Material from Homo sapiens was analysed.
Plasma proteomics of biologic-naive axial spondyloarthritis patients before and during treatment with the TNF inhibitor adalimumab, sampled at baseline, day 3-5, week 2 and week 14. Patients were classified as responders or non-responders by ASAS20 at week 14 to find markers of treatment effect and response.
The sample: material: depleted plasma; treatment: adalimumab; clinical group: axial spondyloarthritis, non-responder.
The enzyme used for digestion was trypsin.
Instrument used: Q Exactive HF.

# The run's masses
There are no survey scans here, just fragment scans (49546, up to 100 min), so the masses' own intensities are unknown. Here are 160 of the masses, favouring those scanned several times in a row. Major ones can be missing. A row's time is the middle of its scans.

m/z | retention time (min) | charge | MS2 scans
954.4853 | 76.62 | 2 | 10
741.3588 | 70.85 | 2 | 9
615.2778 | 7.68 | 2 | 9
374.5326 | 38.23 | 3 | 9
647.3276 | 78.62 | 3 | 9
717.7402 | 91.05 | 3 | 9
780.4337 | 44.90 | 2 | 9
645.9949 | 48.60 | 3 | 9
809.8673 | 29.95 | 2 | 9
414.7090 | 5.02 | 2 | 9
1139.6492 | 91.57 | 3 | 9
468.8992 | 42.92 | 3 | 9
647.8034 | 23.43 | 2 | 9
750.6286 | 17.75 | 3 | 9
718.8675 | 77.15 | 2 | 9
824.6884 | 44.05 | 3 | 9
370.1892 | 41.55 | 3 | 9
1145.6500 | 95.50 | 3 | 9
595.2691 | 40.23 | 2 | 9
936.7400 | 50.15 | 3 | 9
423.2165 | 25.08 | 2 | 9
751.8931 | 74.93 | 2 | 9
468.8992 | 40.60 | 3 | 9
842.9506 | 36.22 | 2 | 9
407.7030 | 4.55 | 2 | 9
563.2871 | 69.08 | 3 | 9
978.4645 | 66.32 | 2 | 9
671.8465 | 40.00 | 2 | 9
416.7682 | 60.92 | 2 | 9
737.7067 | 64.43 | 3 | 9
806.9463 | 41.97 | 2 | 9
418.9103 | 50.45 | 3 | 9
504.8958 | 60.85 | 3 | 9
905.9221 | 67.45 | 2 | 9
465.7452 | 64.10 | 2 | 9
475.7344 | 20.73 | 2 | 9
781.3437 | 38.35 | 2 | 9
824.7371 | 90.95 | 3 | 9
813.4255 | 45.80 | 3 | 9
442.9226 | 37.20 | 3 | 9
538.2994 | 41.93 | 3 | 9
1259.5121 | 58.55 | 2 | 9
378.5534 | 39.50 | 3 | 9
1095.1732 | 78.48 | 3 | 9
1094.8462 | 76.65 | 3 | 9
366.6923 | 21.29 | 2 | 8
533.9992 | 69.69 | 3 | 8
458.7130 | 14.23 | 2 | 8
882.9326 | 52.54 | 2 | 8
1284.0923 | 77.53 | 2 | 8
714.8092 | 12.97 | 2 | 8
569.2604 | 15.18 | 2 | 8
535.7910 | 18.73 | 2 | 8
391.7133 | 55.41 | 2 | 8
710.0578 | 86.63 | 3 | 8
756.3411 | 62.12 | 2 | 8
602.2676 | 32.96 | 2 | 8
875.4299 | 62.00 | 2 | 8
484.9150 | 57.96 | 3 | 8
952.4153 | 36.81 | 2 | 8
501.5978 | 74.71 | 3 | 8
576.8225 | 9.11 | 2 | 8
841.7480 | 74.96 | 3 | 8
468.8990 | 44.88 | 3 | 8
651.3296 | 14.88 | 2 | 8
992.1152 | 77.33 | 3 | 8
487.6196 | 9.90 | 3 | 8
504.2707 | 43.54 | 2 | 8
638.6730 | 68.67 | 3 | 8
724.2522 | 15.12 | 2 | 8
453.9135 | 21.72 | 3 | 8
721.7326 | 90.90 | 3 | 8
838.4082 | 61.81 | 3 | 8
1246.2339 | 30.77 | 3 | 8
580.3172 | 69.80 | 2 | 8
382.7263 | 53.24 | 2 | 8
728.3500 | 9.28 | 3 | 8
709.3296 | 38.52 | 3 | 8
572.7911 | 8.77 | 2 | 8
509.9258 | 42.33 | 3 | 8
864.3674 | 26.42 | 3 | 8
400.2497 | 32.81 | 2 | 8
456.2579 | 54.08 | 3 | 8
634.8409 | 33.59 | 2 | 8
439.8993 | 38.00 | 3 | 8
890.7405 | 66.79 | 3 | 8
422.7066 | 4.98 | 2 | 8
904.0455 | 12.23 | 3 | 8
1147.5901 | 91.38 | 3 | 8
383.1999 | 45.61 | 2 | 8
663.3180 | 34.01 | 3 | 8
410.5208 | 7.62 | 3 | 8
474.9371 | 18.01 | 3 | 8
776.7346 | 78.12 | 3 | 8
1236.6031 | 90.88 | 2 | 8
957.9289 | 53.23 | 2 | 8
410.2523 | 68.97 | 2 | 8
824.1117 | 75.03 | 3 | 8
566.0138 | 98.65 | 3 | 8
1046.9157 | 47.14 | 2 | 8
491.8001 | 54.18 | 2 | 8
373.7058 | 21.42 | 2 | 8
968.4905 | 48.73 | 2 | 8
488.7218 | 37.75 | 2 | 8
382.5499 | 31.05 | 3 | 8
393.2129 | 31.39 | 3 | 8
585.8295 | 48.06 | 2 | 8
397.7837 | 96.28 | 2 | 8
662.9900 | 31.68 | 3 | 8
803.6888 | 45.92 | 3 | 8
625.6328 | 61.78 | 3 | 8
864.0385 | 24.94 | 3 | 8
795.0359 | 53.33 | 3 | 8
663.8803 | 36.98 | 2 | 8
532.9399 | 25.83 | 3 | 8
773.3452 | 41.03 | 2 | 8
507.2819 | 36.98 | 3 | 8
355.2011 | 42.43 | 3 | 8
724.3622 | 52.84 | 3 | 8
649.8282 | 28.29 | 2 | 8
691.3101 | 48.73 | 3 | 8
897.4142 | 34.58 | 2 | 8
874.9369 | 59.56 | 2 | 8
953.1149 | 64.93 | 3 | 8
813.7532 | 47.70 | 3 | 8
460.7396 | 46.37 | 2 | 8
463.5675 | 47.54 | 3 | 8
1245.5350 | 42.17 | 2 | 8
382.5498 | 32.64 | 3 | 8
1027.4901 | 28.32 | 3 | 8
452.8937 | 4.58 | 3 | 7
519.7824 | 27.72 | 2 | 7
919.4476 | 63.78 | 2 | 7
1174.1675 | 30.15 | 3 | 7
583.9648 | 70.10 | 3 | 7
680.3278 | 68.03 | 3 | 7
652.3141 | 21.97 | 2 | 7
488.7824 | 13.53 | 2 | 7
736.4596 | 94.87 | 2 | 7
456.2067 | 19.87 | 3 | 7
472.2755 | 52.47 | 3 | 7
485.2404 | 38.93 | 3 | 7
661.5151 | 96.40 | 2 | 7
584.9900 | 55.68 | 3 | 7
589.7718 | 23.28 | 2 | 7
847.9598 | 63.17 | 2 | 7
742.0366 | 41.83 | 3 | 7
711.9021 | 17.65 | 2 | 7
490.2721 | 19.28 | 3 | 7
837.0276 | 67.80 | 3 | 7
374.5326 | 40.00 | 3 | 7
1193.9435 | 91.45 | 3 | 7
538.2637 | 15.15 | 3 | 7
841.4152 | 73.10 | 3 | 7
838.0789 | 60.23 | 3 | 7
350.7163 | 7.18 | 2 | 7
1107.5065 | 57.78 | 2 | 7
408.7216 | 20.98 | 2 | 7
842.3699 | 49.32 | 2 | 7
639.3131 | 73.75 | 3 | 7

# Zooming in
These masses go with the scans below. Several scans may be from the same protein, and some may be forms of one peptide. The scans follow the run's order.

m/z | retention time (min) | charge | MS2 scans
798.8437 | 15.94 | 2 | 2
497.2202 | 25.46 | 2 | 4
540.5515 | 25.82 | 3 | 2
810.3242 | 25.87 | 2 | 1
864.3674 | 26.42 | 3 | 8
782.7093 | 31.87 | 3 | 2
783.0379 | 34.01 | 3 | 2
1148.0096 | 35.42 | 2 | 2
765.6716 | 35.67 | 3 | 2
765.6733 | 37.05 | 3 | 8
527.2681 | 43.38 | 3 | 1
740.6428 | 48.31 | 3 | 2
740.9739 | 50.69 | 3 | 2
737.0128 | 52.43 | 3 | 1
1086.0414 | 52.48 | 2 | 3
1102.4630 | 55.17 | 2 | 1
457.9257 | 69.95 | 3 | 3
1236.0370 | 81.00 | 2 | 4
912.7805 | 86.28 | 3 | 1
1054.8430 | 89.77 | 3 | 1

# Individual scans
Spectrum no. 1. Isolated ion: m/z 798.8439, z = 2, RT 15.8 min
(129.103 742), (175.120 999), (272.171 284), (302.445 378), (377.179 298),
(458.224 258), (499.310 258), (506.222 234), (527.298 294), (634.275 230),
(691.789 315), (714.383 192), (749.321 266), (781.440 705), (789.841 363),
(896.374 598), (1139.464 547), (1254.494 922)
Rank 1: VDKDNEDFQESN(deam)R 98%
Protein: Ceruloplasmin (CP, P00450)
Labelled peaks:
175.12  y1
377.18  y3
506.22  y4
634.28  y5
896.37  y7
1139.46  y9
1254.49  y10
691.79  y11^2
749.32  y12^2
458.22  b4
789.84  precursor-18^2

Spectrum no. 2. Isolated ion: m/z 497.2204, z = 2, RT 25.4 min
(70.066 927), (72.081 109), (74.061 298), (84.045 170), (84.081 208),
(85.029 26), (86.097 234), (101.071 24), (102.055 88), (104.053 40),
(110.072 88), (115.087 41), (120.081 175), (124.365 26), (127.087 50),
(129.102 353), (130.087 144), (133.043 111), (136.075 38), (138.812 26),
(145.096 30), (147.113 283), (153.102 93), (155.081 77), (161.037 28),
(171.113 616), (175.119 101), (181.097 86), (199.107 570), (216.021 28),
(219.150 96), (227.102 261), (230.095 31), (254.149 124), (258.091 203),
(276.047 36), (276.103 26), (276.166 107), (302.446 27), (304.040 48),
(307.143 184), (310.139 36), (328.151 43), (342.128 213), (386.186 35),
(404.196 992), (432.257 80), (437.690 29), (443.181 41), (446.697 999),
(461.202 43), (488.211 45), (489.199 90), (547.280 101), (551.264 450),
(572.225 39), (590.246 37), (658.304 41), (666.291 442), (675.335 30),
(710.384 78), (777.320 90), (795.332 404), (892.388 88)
Rank 1: no peptide assigned

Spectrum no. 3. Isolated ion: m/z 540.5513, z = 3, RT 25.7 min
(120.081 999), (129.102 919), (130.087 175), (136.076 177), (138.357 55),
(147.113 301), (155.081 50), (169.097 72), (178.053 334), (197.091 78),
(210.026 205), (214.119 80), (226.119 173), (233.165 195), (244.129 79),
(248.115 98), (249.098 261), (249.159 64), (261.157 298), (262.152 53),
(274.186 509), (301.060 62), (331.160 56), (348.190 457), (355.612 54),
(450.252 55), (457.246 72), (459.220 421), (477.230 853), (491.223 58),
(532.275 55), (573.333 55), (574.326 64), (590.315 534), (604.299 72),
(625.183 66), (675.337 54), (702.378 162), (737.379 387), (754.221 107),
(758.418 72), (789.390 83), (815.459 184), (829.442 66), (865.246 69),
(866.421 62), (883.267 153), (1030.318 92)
Rank 1: VNKDDEEFIESNK with an iron(III) ion in place of three protons (+52.911 Da) (unlocalised) 90%
Protein: Ceruloplasmin (CP, P00450)
Labelled peaks:
147.11  y1
261.16  y2
348.19  y3
477.23  y4
590.32  y5
737.38  y6
866.42  y7
214.12  b2
457.25  b4
625.18  b5
754.22  b6
883.27  b7
1030.32  b8
129.10  y1-18
130.09  y1-17
244.13  y2-17
331.16  y3-17
459.22  y4-18
197.09  b2-17
865.25  b7-18
120.08  F immonium

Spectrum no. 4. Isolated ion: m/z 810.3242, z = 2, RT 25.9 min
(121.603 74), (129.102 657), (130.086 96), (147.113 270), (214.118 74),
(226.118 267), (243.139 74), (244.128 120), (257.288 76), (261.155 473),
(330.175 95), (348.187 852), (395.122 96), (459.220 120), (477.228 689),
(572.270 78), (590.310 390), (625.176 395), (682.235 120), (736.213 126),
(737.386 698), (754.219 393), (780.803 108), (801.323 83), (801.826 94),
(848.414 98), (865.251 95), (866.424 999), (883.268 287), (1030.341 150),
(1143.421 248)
Same neutral mass as scan 3, in a different charge state and at about the same time. A modification may sit on another residue here, which would move the fragments between the two sites. Recurring here: that scan's b8, y1, y2, y3, y4, y5, y6 and y7.
Rank 1: VNKDDEEFIESNK with an iron(III) ion in place of three protons (+52.911 Da); the site is not settled 90%
Protein: Ceruloplasmin (CP, P00450)
Labelled peaks:
147.11  y1
261.16  y2
348.19  y3
477.23  y4
590.31  y5
737.39  y6
866.42  y7
214.12  b2
625.18  b5
754.22  b6
883.27  b7
1030.34  b8
1143.42  b9
129.10  y1-18
130.09  y1-17
244.13  y2-17
330.18  y3-18
459.22  y4-18
848.41  y7-18
736.21  b6-18
865.25  b7-18
801.32  precursor-18^2
801.83  precursor-18^2 isotope

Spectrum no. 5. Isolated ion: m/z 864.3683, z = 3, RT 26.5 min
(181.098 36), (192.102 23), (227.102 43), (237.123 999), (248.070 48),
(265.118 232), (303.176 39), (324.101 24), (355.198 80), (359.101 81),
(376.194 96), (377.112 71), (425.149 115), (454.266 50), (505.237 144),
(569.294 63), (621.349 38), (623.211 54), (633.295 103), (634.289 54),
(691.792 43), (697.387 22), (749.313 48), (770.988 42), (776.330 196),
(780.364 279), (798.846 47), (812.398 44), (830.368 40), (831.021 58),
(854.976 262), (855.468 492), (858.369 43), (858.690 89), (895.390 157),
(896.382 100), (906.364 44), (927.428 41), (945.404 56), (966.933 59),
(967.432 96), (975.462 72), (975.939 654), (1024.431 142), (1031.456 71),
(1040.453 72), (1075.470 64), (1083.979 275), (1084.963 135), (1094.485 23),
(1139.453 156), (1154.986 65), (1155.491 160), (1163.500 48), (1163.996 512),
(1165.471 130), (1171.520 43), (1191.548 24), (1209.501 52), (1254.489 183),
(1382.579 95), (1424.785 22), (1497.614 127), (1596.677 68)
Against scan 1, this peptide measures about 994.41 Da heavier. Shared peaks include that scan's y9, y10, y11^2 and y12^2.
Rank 1: TYC(cam)SEPEKVDKDN(deam)EDFQESNR 99%
Protein: Ceruloplasmin (CP, P00450)
Labelled peaks:
376.19  y3
505.24  y4
633.30  y5
780.36  y6
895.39  y7
1024.43  y8
1139.45  y9
1254.49  y10
1382.58  y11
691.79  y11^2
1497.61  y12
749.31  y12^2
1596.68  y13
798.85  y13^2
975.94  y16^2
1040.45  y17^2
1083.98  y18^2
1164.00  y19^2
776.33  y19^3
265.12  b2
425.15  b3
1094.49  b9
1209.50  b10
906.36  b15^2
966.93  y16-18^2
967.43  y16-17^2
1031.46  y17-18^2
1075.47  y18-17^2
1154.99  y19-18^2
1155.49  y19-17^2
623.21  b5-18
237.12  a2
858.37  precursor-18^3
858.69  precursor-17^3
227.10  internal EP
248.07  internal C(cam)S
324.10  internal YC(cam)
355.20  internal PEK
359.10  internal C(cam)SE-18
377.11  internal C(cam)SE
454.27  internal PEKV
569.29  internal PEKVD
697.39  internal PEKVDK

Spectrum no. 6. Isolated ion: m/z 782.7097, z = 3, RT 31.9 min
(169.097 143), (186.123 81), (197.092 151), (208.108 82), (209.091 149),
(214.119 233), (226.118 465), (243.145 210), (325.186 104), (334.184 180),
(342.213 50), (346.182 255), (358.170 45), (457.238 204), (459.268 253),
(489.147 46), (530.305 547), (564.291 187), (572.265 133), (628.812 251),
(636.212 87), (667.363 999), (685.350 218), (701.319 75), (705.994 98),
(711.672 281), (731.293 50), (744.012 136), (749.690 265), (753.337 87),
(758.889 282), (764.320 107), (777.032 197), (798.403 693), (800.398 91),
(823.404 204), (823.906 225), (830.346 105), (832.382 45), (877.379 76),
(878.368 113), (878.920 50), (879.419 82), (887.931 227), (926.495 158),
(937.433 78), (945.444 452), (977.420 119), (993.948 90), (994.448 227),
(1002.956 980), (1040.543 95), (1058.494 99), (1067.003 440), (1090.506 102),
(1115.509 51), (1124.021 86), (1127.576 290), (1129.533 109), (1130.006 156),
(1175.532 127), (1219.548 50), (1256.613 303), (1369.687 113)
Rank 1: VNKDDEEFIESNKMHAINGR 99%
Protein: Ceruloplasmin (CP, P00450)
Labelled peaks:
346.18  y3
459.27  y4
530.31  y5
667.36  y6
334.18  y6^2
798.40  y7
926.50  y8
1040.54  y9
1127.58  y10
564.29  y10^2
1256.61  y11
628.81  y11^2
1369.69  y12
685.35  y12^2
758.89  y13^2
823.40  y14^2
887.93  y15^2
945.44  y16^2
1002.96  y17^2
1067.00  y18^2
711.67  y18^3
1124.02  y19^2
749.69  y19^3
214.12  b2
342.21  b3
457.24  b4
572.27  b5
701.32  b6
830.35  b7
977.42  b8
1090.51  b9
1219.55  b10
878.92  y15-18^2
879.42  y15-17^2
993.95  y17-18^2
994.45  y17-17^2
1058.49  y18-17^2
1115.51  y19-17^2
197.09  b2-17
325.19  b3-17
186.12  a2
777.03  precursor-17^3
243.15  internal NK
358.17  internal NKD
489.15  internal DDEE
823.91  y14^2 isotope

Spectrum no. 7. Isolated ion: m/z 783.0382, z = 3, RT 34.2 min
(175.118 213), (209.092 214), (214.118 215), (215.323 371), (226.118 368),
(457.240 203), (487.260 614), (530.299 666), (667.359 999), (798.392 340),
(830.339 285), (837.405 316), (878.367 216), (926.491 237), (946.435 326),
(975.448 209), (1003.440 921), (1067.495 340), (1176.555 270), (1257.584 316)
Against scan 6, this peptide measures about 0.99 Da heavier. Shared peaks include scan 6's b2, b4, b7, y5, y6, y7 and y8. Moved by the same mass, divided by the ion's charge: that scan's y11 to 1257.58, y17^2 to 1003.44, y18^2 to 1067.50.
Rank 1: VNKDDEEFIESN(deam)KMHAINGR 95%
Protein: Ceruloplasmin (CP, P00450)
Labelled peaks:
175.12  y1
530.30  y5
667.36  y6
798.39  y7
926.49  y8
1257.58  y11
1003.44  y17^2
1067.50  y18^2
214.12  b2
457.24  b4
830.34  b7

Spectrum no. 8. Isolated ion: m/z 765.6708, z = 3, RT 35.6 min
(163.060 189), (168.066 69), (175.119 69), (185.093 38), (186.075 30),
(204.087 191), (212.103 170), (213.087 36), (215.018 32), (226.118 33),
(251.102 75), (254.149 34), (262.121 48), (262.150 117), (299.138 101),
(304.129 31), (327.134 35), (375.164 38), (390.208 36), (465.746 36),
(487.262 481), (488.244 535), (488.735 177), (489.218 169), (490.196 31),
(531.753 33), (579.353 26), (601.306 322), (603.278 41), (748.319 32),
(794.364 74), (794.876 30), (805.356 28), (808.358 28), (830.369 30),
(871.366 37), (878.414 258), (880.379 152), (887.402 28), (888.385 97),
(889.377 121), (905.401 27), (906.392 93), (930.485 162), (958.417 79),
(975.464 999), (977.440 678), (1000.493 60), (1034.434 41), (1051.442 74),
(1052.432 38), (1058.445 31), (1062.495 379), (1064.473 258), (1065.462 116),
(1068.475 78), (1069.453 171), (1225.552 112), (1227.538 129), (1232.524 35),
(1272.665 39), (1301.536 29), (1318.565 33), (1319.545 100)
Rank 1: FNKNN(deam)EGTYYSPNYNPQSR with an M+1 precursor 90%
Protein: Ceruloplasmin (CP, P00450)
Labelled peaks:
175.12  y1
262.15  y2
487.26  y4
601.31  y5
878.41  y7
975.46  y8
488.24  y8^2
1062.50  y9
531.75  y9^2
1225.55  y10
262.12  b2
390.21  b3
748.32  b6
805.36  b7
906.39  b8
1069.45  b9
1232.52  b10
1319.55  b11
1065.46  y18-17^2
888.39  b8-18
889.38  b8-17
1051.44  b9-18
1052.43  b9-17
1301.54  b11-18
185.09  internal SP
212.10  internal PN
226.12  internal PQ
251.10  internal YS
299.14  internal YY-28
327.13  internal YY
375.16  internal PNY

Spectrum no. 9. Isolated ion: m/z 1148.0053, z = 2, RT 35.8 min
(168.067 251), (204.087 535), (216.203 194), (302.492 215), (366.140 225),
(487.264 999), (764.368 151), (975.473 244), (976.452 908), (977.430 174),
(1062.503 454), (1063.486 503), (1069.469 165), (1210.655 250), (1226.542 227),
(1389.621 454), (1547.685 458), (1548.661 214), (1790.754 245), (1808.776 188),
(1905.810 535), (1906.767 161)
Rank 1: FNKN(deam)NEGTYYSPN(deam)YNPQSR 70%; FNKN(deam)NEGTYYSPNYN(deam)PQSR 10%; FNKNN(deam)EGTYYSPN(deam)YNPQSR 10%; FN(deam)KNNEGTYYSPN(deam)YNPQSR 5%
Protein: Ceruloplasmin (CP, P00450)
Labelled peaks, taking the likeliest candidate:
487.26  y4
764.37  y6
976.45  y8
1063.49  y9
1226.54  y10
1389.62  y11
1547.69  y13
1790.75  y15
1069.47  b9
1808.78  b15
1905.81  b16

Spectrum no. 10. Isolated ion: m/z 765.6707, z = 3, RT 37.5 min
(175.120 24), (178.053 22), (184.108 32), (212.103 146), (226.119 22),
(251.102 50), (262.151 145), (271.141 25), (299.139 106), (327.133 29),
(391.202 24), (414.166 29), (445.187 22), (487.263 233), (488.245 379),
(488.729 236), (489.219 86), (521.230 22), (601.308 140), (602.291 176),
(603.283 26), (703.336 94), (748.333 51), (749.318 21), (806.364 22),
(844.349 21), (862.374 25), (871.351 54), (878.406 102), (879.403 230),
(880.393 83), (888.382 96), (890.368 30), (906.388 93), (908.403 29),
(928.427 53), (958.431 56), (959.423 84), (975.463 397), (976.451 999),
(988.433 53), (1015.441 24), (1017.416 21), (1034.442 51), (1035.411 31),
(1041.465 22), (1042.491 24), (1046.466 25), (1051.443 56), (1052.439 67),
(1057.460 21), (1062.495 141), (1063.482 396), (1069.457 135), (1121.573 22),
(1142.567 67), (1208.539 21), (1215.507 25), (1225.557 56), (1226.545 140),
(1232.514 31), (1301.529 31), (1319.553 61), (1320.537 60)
Rank 1: FN(deam)KNNEGTYYSPNYNPQ(deam)SR 30%; FNKN(deam)NEGTYYSPNYNPQ(deam)SR 25%; FNKNN(deam)EGTYYSPNYNPQ(deam)SR 20%; FN(deam)KNNEGTYYSPNYN(deam)PQSR 15%
Protein: Ceruloplasmin (CP, P00450)
Labelled peaks, taking the likeliest candidate:
175.12  y1
262.15  y2
488.25  y4
602.29  y5
879.40  y7
976.45  y8
488.73  y8^2
1063.48  y9
1226.55  y10
391.20  b3
748.33  b6
906.39  b8
1069.46  b9
1232.51  b10
1319.55  b11
1017.42  b17^2
862.37  y7-17
958.43  y8-18
959.42  y8-17
1046.47  y9-17
1208.54  y10-18
888.38  b8-18
445.19  b8-17^2
1051.44  b9-18
1052.44  b9-17
1215.51  b10-17
1301.53  b11-18
878.41  a8
1041.47  a9
184.11  internal PN-28
212.10  internal PN
251.10  internal YS
299.14  internal YY-28
327.13  internal YY
414.17  internal YYS

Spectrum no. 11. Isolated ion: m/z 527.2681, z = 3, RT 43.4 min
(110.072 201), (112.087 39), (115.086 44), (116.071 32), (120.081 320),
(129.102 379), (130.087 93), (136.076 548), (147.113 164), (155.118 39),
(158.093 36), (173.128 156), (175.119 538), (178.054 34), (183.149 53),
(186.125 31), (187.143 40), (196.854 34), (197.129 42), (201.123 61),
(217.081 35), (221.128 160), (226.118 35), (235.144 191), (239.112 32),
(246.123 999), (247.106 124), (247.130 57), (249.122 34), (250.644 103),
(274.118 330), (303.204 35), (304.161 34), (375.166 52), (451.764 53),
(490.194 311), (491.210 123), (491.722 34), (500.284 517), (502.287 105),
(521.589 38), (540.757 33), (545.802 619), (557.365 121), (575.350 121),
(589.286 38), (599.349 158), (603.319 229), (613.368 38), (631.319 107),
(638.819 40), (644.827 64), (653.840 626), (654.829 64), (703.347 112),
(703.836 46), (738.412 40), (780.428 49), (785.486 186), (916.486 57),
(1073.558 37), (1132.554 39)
Rank 1: QYT(-h2o)DSTFRVPVER 35%
Protein: Ceruloplasmin (CP, P00450), if the peptide is right
Labelled peaks:
175.12  y1
304.16  y2
500.28  y4
250.64  y4^2
599.35  y5
451.76  y7^2
502.29  y8^2
545.80  y9^2
603.32  y10^2
644.83  y11^2
375.17  b3
490.19  b4
540.76  b9^2
589.29  b10^2
638.82  b11^2
703.35  b12^2
158.09  y1-17
1073.56  y9-17
274.12  b2-18
521.59  precursor-17^3
197.13  internal VP
221.13  internal TF-28
247.11  internal YT(-h2o)
249.12  internal TF
112.09  R-17 immonium
120.08  F immonium
136.08  Y immonium

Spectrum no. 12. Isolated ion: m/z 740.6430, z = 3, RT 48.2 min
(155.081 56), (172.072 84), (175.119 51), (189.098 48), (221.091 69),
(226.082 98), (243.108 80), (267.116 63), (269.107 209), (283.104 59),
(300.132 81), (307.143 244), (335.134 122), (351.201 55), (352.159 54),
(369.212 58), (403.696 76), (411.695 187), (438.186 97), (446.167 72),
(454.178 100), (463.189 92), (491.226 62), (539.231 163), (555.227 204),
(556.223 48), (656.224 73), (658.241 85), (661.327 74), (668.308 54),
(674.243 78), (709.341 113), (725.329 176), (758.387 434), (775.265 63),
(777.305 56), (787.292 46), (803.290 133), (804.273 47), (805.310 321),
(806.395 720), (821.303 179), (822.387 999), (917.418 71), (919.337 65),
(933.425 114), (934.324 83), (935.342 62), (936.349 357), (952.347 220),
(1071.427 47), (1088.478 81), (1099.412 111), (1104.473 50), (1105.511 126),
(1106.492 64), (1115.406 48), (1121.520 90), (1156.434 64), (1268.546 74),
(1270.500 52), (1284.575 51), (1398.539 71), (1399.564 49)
Rank 1: MHSMNGFMYGNQPGLTM(ox)C(cam)K 99%
Protein: Ceruloplasmin (CP, P00450)
Labelled peaks:
307.14  y2
454.18  y3
555.23  y4
668.31  y5
725.33  y6
822.39  y7
411.70  y7^2
1121.52  y10
1284.58  y11
269.11  b2
658.24  b6
805.31  b7
936.35  b8
1099.41  b9
1156.43  b10
1398.54  b12
491.23  y4-64
758.39  y7-64
933.43  y8-17
1104.47  y10-17
787.29  b7-18
155.08  internal PG
172.07  internal NG
221.09  internal YG
243.11  internal NQ
300.13  internal GNQ
335.13  internal YGN
369.21  internal PGLT
463.19  internal YGNQ

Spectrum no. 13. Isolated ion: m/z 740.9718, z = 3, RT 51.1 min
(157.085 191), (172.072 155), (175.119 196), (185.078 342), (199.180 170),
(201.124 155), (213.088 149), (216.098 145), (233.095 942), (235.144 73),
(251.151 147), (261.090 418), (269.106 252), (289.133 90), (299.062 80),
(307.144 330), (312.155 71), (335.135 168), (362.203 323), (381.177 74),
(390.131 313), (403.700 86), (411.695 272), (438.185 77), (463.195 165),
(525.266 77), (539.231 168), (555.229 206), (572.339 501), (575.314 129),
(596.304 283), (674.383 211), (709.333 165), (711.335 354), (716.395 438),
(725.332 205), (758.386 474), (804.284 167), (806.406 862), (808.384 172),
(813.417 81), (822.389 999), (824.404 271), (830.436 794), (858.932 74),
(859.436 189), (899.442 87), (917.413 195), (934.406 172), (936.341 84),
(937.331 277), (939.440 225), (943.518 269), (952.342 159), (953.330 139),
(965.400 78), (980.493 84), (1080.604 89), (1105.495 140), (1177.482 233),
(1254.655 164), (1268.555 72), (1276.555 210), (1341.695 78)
Rank 1: MHSM(ox)N(deam)GFMYGNQPGLTMC(cam)K 50%; MHSMN(deam)GFM(ox)YGNQPGLTMC(cam)K 25%; MHSMN(deam)GFMYGNQP(ox)GLTMC(cam)K 5%
Protein: Ceruloplasmin (CP, P00450), if the peptide is right
Labelled peaks, taking the likeliest candidate:
307.14  y2
438.19  y3
539.23  y4
709.33  y6
403.70  y7^2
1105.50  y10
1268.56  y11
269.11  b2
953.33  b8
289.13  y2-18
917.41  y8-17
804.28  b7-18

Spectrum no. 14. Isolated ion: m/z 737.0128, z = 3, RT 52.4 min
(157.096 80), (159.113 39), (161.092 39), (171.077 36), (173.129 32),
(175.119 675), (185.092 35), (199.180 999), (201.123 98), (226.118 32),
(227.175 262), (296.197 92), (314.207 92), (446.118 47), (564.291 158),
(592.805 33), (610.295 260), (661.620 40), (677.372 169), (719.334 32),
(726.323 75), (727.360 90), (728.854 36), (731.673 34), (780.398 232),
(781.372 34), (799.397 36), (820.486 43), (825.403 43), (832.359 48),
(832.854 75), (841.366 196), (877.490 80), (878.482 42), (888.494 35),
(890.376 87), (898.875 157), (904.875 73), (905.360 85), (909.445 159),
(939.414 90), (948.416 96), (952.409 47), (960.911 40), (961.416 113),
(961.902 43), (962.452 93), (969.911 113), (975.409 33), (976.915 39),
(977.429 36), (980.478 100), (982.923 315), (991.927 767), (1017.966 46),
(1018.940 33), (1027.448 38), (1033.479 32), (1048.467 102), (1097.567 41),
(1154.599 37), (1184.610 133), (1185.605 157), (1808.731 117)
Rank 1: LISVDTEHSNIYLQNGPDR with a calcium ion in place of two protons (+37.947 Da) (unlocalised) 40%
Protein: Ceruloplasmin (CP, P00450), if the peptide is right
Labelled peaks:
175.12  y1
799.40  y7
962.45  y8
841.37  y14^2
898.88  y15^2
948.42  y16^2
991.93  y17^2
661.62  y17^3
1048.47  y18^2
227.18  b2
314.21  b3
1017.97  b18^2
832.36  y14-18^2
832.85  y14-17^2
890.38  y15-17^2
939.41  y16-18^2
982.92  y17-18^2
296.20  b3-18
199.18  a2
173.13  internal IS-28
201.12  internal IS

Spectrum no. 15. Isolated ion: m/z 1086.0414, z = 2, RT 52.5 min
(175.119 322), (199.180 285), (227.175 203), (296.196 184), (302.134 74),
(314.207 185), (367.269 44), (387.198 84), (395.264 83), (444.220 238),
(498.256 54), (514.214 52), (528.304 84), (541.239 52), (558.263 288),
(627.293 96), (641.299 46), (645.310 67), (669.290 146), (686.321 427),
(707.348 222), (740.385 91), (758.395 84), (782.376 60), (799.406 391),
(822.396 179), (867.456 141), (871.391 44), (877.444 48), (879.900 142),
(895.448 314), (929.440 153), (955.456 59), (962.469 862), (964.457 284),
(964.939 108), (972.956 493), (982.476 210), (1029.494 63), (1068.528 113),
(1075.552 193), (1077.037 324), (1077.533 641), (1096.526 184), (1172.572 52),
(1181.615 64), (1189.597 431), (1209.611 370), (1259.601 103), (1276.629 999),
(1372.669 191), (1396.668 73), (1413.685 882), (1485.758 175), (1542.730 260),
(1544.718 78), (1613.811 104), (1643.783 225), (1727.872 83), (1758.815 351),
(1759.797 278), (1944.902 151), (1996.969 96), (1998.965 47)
Rank 1: LISVDTEHSNIYLQNGPDR 99%
Protein: Ceruloplasmin (CP, P00450)
Labelled peaks:
175.12  y1
387.20  y3
444.22  y4
558.26  y5
686.32  y6
799.41  y7
962.47  y8
1075.55  y9
1189.60  y10
1276.63  y11
1413.69  y12
707.35  y12^2
1542.73  y13
1643.78  y14
822.40  y14^2
1758.82  y15
879.90  y15^2
929.44  y16^2
1944.90  y17
972.96  y17^2
1029.49  y18^2
227.18  b2
314.21  b3
528.30  b5
758.40  b7
895.45  b8
982.48  b9
1096.53  b10
1209.61  b11
1372.67  b12
1485.76  b13
1613.81  b14
1727.87  b15
1996.97  b18
541.24  y5-17
669.29  y6-17
782.38  y7-17
1172.57  y10-17
1259.60  y11-17
1396.67  y12-17
871.39  y15-17^2
296.20  b3-18
395.26  b4-18
740.39  b7-18
877.44  b8-18
199.18  a2
867.46  a8
1068.53  a10
1181.62  a11
1077.04  precursor-18^2
1077.53  precursor-17^2
302.13  internal SVD

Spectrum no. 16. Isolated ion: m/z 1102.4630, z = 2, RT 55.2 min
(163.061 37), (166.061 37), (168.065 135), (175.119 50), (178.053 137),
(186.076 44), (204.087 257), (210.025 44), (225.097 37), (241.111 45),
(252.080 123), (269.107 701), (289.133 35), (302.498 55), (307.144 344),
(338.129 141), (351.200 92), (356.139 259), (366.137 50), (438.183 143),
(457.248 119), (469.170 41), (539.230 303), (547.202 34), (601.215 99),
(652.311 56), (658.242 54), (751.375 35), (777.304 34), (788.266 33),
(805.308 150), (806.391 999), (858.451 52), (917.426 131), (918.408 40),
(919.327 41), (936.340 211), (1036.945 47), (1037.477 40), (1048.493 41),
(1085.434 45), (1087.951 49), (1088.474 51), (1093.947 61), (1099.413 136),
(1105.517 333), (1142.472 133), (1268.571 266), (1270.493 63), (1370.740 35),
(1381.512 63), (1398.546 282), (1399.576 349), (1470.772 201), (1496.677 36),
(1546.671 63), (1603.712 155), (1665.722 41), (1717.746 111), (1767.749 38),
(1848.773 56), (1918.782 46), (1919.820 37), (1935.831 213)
Against scan 12, the neutral mass is about 16.00 Da lighter. The peaks in common include scan 12's b2, b6, b7, b8, b9, b12 and y2. Moved by the same mass: scan 12's y3 to 438.18, y4 to 539.23, y5 to 652.31, y7 to 806.39, y10 to 1105.52.
Rank 1: MHSMNGFMYGNQPGLTMC(cam)K 99%
Protein: Ceruloplasmin (CP, P00450)
Labelled peaks:
307.14  y2
438.18  y3
539.23  y4
652.31  y5
806.39  y7
1048.49  y9
1105.52  y10
1268.57  y11
1546.67  y13
1603.71  y14
1717.75  y15
1848.77  y16
1935.83  y17
1036.95  y18^2
269.11  b2
356.14  b3
601.22  b5
658.24  b6
805.31  b7
936.34  b8
1099.41  b9
1270.49  b11
1398.55  b12
1665.72  b15
289.13  y2-18
917.43  y8-17
1088.47  y10-17
1918.78  y17-17
338.13  b3-18
469.17  b4-18
919.33  b8-17
1381.51  b12-17
241.11  a2
1093.95  precursor-17^2
225.10  internal HS

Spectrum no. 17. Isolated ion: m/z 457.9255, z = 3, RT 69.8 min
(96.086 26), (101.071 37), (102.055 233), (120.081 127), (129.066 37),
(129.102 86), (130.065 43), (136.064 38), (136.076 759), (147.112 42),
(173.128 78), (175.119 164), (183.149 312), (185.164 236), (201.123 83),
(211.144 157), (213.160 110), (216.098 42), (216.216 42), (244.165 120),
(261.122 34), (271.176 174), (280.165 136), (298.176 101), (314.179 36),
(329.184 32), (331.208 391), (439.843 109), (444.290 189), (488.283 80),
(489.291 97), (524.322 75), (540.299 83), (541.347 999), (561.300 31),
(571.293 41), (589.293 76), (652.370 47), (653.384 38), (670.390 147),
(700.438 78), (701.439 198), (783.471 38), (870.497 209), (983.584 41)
Rank 1: GAYPLSIEPIGVR 99%
Protein: Ceruloplasmin (CP, P00450)
Labelled peaks:
175.12  y1
331.21  y3
444.29  y4
541.35  y5
271.18  y5^2
670.39  y6
783.47  y7
870.50  y8
983.58  y9
129.07  b2
589.29  b6
314.18  y3-17
524.32  y5-17
652.37  y6-18
571.29  b6-18
101.07  a2
561.30  a6
173.13  internal LS-28
183.15  internal PL-28
201.12  internal LS
211.14  internal PL
261.12  internal YP
280.17  internal PLS-18
298.18  internal PLS
540.30  internal PLSIE
102.06  E immonium
136.08  Y immonium

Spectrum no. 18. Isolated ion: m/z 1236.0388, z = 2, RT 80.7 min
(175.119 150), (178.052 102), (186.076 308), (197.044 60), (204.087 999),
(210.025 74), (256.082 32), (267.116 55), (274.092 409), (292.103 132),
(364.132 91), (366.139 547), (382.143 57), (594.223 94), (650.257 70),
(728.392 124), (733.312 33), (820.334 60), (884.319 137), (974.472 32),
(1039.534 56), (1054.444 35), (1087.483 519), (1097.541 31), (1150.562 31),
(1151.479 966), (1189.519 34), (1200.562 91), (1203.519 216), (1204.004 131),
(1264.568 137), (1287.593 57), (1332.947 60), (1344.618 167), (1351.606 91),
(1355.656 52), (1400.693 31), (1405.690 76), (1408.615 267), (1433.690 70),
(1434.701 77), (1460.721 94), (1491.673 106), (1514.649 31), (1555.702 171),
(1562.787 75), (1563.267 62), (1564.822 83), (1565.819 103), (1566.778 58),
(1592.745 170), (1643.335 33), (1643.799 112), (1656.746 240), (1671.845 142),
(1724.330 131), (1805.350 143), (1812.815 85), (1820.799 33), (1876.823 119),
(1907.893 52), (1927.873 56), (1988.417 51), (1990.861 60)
Rank 1: MYSVNGYTFGSLPGLSM(ox)C(cam)AEDR 99%
Protein: Ceruloplasmin (CP, P00450)
Labelled peaks:
175.12  y1
650.26  y5
884.32  y7
1054.44  y9
1151.48  y10
1264.57  y11
1351.61  y12
1408.62  y13
1555.70  y14
1656.75  y15
1876.82  y17
1990.86  y18
382.14  b3
1087.48  y10-64
1200.56  y11-64
1287.59  y12-64
1344.62  y13-64
1592.75  y15-64
1812.82  y17-64
364.13  b3-18
1189.52  b11-18
267.12  a2

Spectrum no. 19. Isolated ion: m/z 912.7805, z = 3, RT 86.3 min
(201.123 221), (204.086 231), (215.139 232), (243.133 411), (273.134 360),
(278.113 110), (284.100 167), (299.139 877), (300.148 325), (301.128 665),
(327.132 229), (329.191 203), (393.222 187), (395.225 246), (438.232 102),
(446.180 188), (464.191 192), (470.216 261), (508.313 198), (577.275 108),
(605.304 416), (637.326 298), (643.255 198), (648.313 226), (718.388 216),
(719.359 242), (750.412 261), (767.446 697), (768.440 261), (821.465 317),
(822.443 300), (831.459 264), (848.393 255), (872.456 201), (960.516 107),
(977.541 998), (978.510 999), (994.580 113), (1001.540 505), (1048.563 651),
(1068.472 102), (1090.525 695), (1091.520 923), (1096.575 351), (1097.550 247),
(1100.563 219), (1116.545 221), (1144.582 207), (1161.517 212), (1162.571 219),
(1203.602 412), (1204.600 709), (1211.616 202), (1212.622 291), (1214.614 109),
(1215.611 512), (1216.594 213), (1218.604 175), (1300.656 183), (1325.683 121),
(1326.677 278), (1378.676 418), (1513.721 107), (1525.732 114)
Rank 1: not identified

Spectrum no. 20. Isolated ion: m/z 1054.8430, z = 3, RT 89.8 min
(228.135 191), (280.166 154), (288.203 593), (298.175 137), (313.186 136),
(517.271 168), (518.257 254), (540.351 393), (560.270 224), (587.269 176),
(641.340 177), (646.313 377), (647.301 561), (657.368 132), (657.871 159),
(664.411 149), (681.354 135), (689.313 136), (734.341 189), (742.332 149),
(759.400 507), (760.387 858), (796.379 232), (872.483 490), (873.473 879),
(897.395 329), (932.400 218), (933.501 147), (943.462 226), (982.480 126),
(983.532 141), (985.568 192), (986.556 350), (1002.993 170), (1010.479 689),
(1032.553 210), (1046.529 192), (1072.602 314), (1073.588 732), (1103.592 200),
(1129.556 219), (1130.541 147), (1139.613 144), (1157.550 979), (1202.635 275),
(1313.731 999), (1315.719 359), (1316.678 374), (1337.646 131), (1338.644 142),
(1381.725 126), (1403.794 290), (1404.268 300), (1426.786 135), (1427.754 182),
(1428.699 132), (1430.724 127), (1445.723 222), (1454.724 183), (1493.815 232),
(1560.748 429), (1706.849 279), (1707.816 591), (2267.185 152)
Rank 1: DVDKEFYLFPTVFDENESLLLEDN(deam)IR with an M+1 precursor 90%
Protein: Ceruloplasmin (CP, P00450)
Labelled peaks:
288.20  y2
518.26  y4
647.30  y5
760.39  y6
873.47  y7
986.56  y8
1073.59  y9
1202.64  y10
1316.68  y11
1445.72  y12
1560.75  y13
1707.82  y14
1002.99  y17^2
587.27  b5
734.34  b6
897.40  b7
1010.48  b8
1157.55  b9
1454.72  b12
1428.70  y12-17
1337.65  b11-18
1338.64  b11-17
1129.56  a9
280.17  internal PTV-18
298.18  internal PTV
560.27  internal PTVFD
689.31  internal PTVFDE

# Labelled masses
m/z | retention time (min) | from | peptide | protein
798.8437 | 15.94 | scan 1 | VDKDNEDFQESN(deam)R | CP
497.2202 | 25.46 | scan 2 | unknown | -
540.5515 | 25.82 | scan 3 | VNKDDEEFIESNK with an iron(III) ion in place of three protons (+52.911 Da) (unlocalised) | CP
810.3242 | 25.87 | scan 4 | VNKDDEEFIESNK and an iron(III) ion in place of three protons (+52.911 Da), position not fixed by the fragments | CP
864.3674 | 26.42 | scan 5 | TYC(cam)SEPEKVDKDN(deam)EDFQESNR | CP
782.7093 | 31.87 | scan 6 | VNKDDEEFIESNKMHAINGR | CP
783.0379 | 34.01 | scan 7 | VNKDDEEFIESN(deam)KMHAINGR | CP
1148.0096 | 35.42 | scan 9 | FNKN(deam)NEGTYYSPN(deam)YNPQSR (site uncertain) | CP
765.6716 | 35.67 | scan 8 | FNKNN(deam)EGTYYSPNYNPQSR with an M+1 precursor | CP
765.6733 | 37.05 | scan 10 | FN(deam)KNNEGTYYSPNYNPQ(deam)SR (site uncertain) | CP
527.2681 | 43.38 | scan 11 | QYT(-h2o)DSTFRVPVER (only a guess) | CP, if the peptide is right
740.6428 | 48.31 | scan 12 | MHSMNGFMYGNQPGLTM(ox)C(cam)K | CP
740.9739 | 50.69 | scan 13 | MHSM(ox)N(deam)GFMYGNQPGLTMC(cam)K (only a guess) | CP, if the peptide is right
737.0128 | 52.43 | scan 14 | LISVDTEHSNIYLQNGPDR with a calcium ion in place of two protons (+37.947 Da) (unlocalised) (only a guess) | CP, if the peptide is right
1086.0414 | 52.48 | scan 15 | LISVDTEHSNIYLQNGPDR | CP
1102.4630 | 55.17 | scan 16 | MHSMNGFMYGNQPGLTMC(cam)K | CP
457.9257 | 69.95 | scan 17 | GAYPLSIEPIGVR | CP
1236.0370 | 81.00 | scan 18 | MYSVNGYTFGSLPGLSM(ox)C(cam)AEDR | CP
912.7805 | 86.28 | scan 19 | unknown | -
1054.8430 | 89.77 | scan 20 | DVDKEFYLFPTVFDENESLLLEDN(deam)IR with an M+1 precursor | CP

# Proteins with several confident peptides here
- Scans 1, 3, 4, 5, 6, 7, 8, 9, 10, 12, 15, 16, 17, 18 and 20: 10 peptides of Ceruloplasmin (CP, P00450). These scans cover residues 44-62, 238-280, 469-500, 573-598, 620-638 and 945-964 of its 1065 residues. Scans 11, 13 and 14 may belong here too.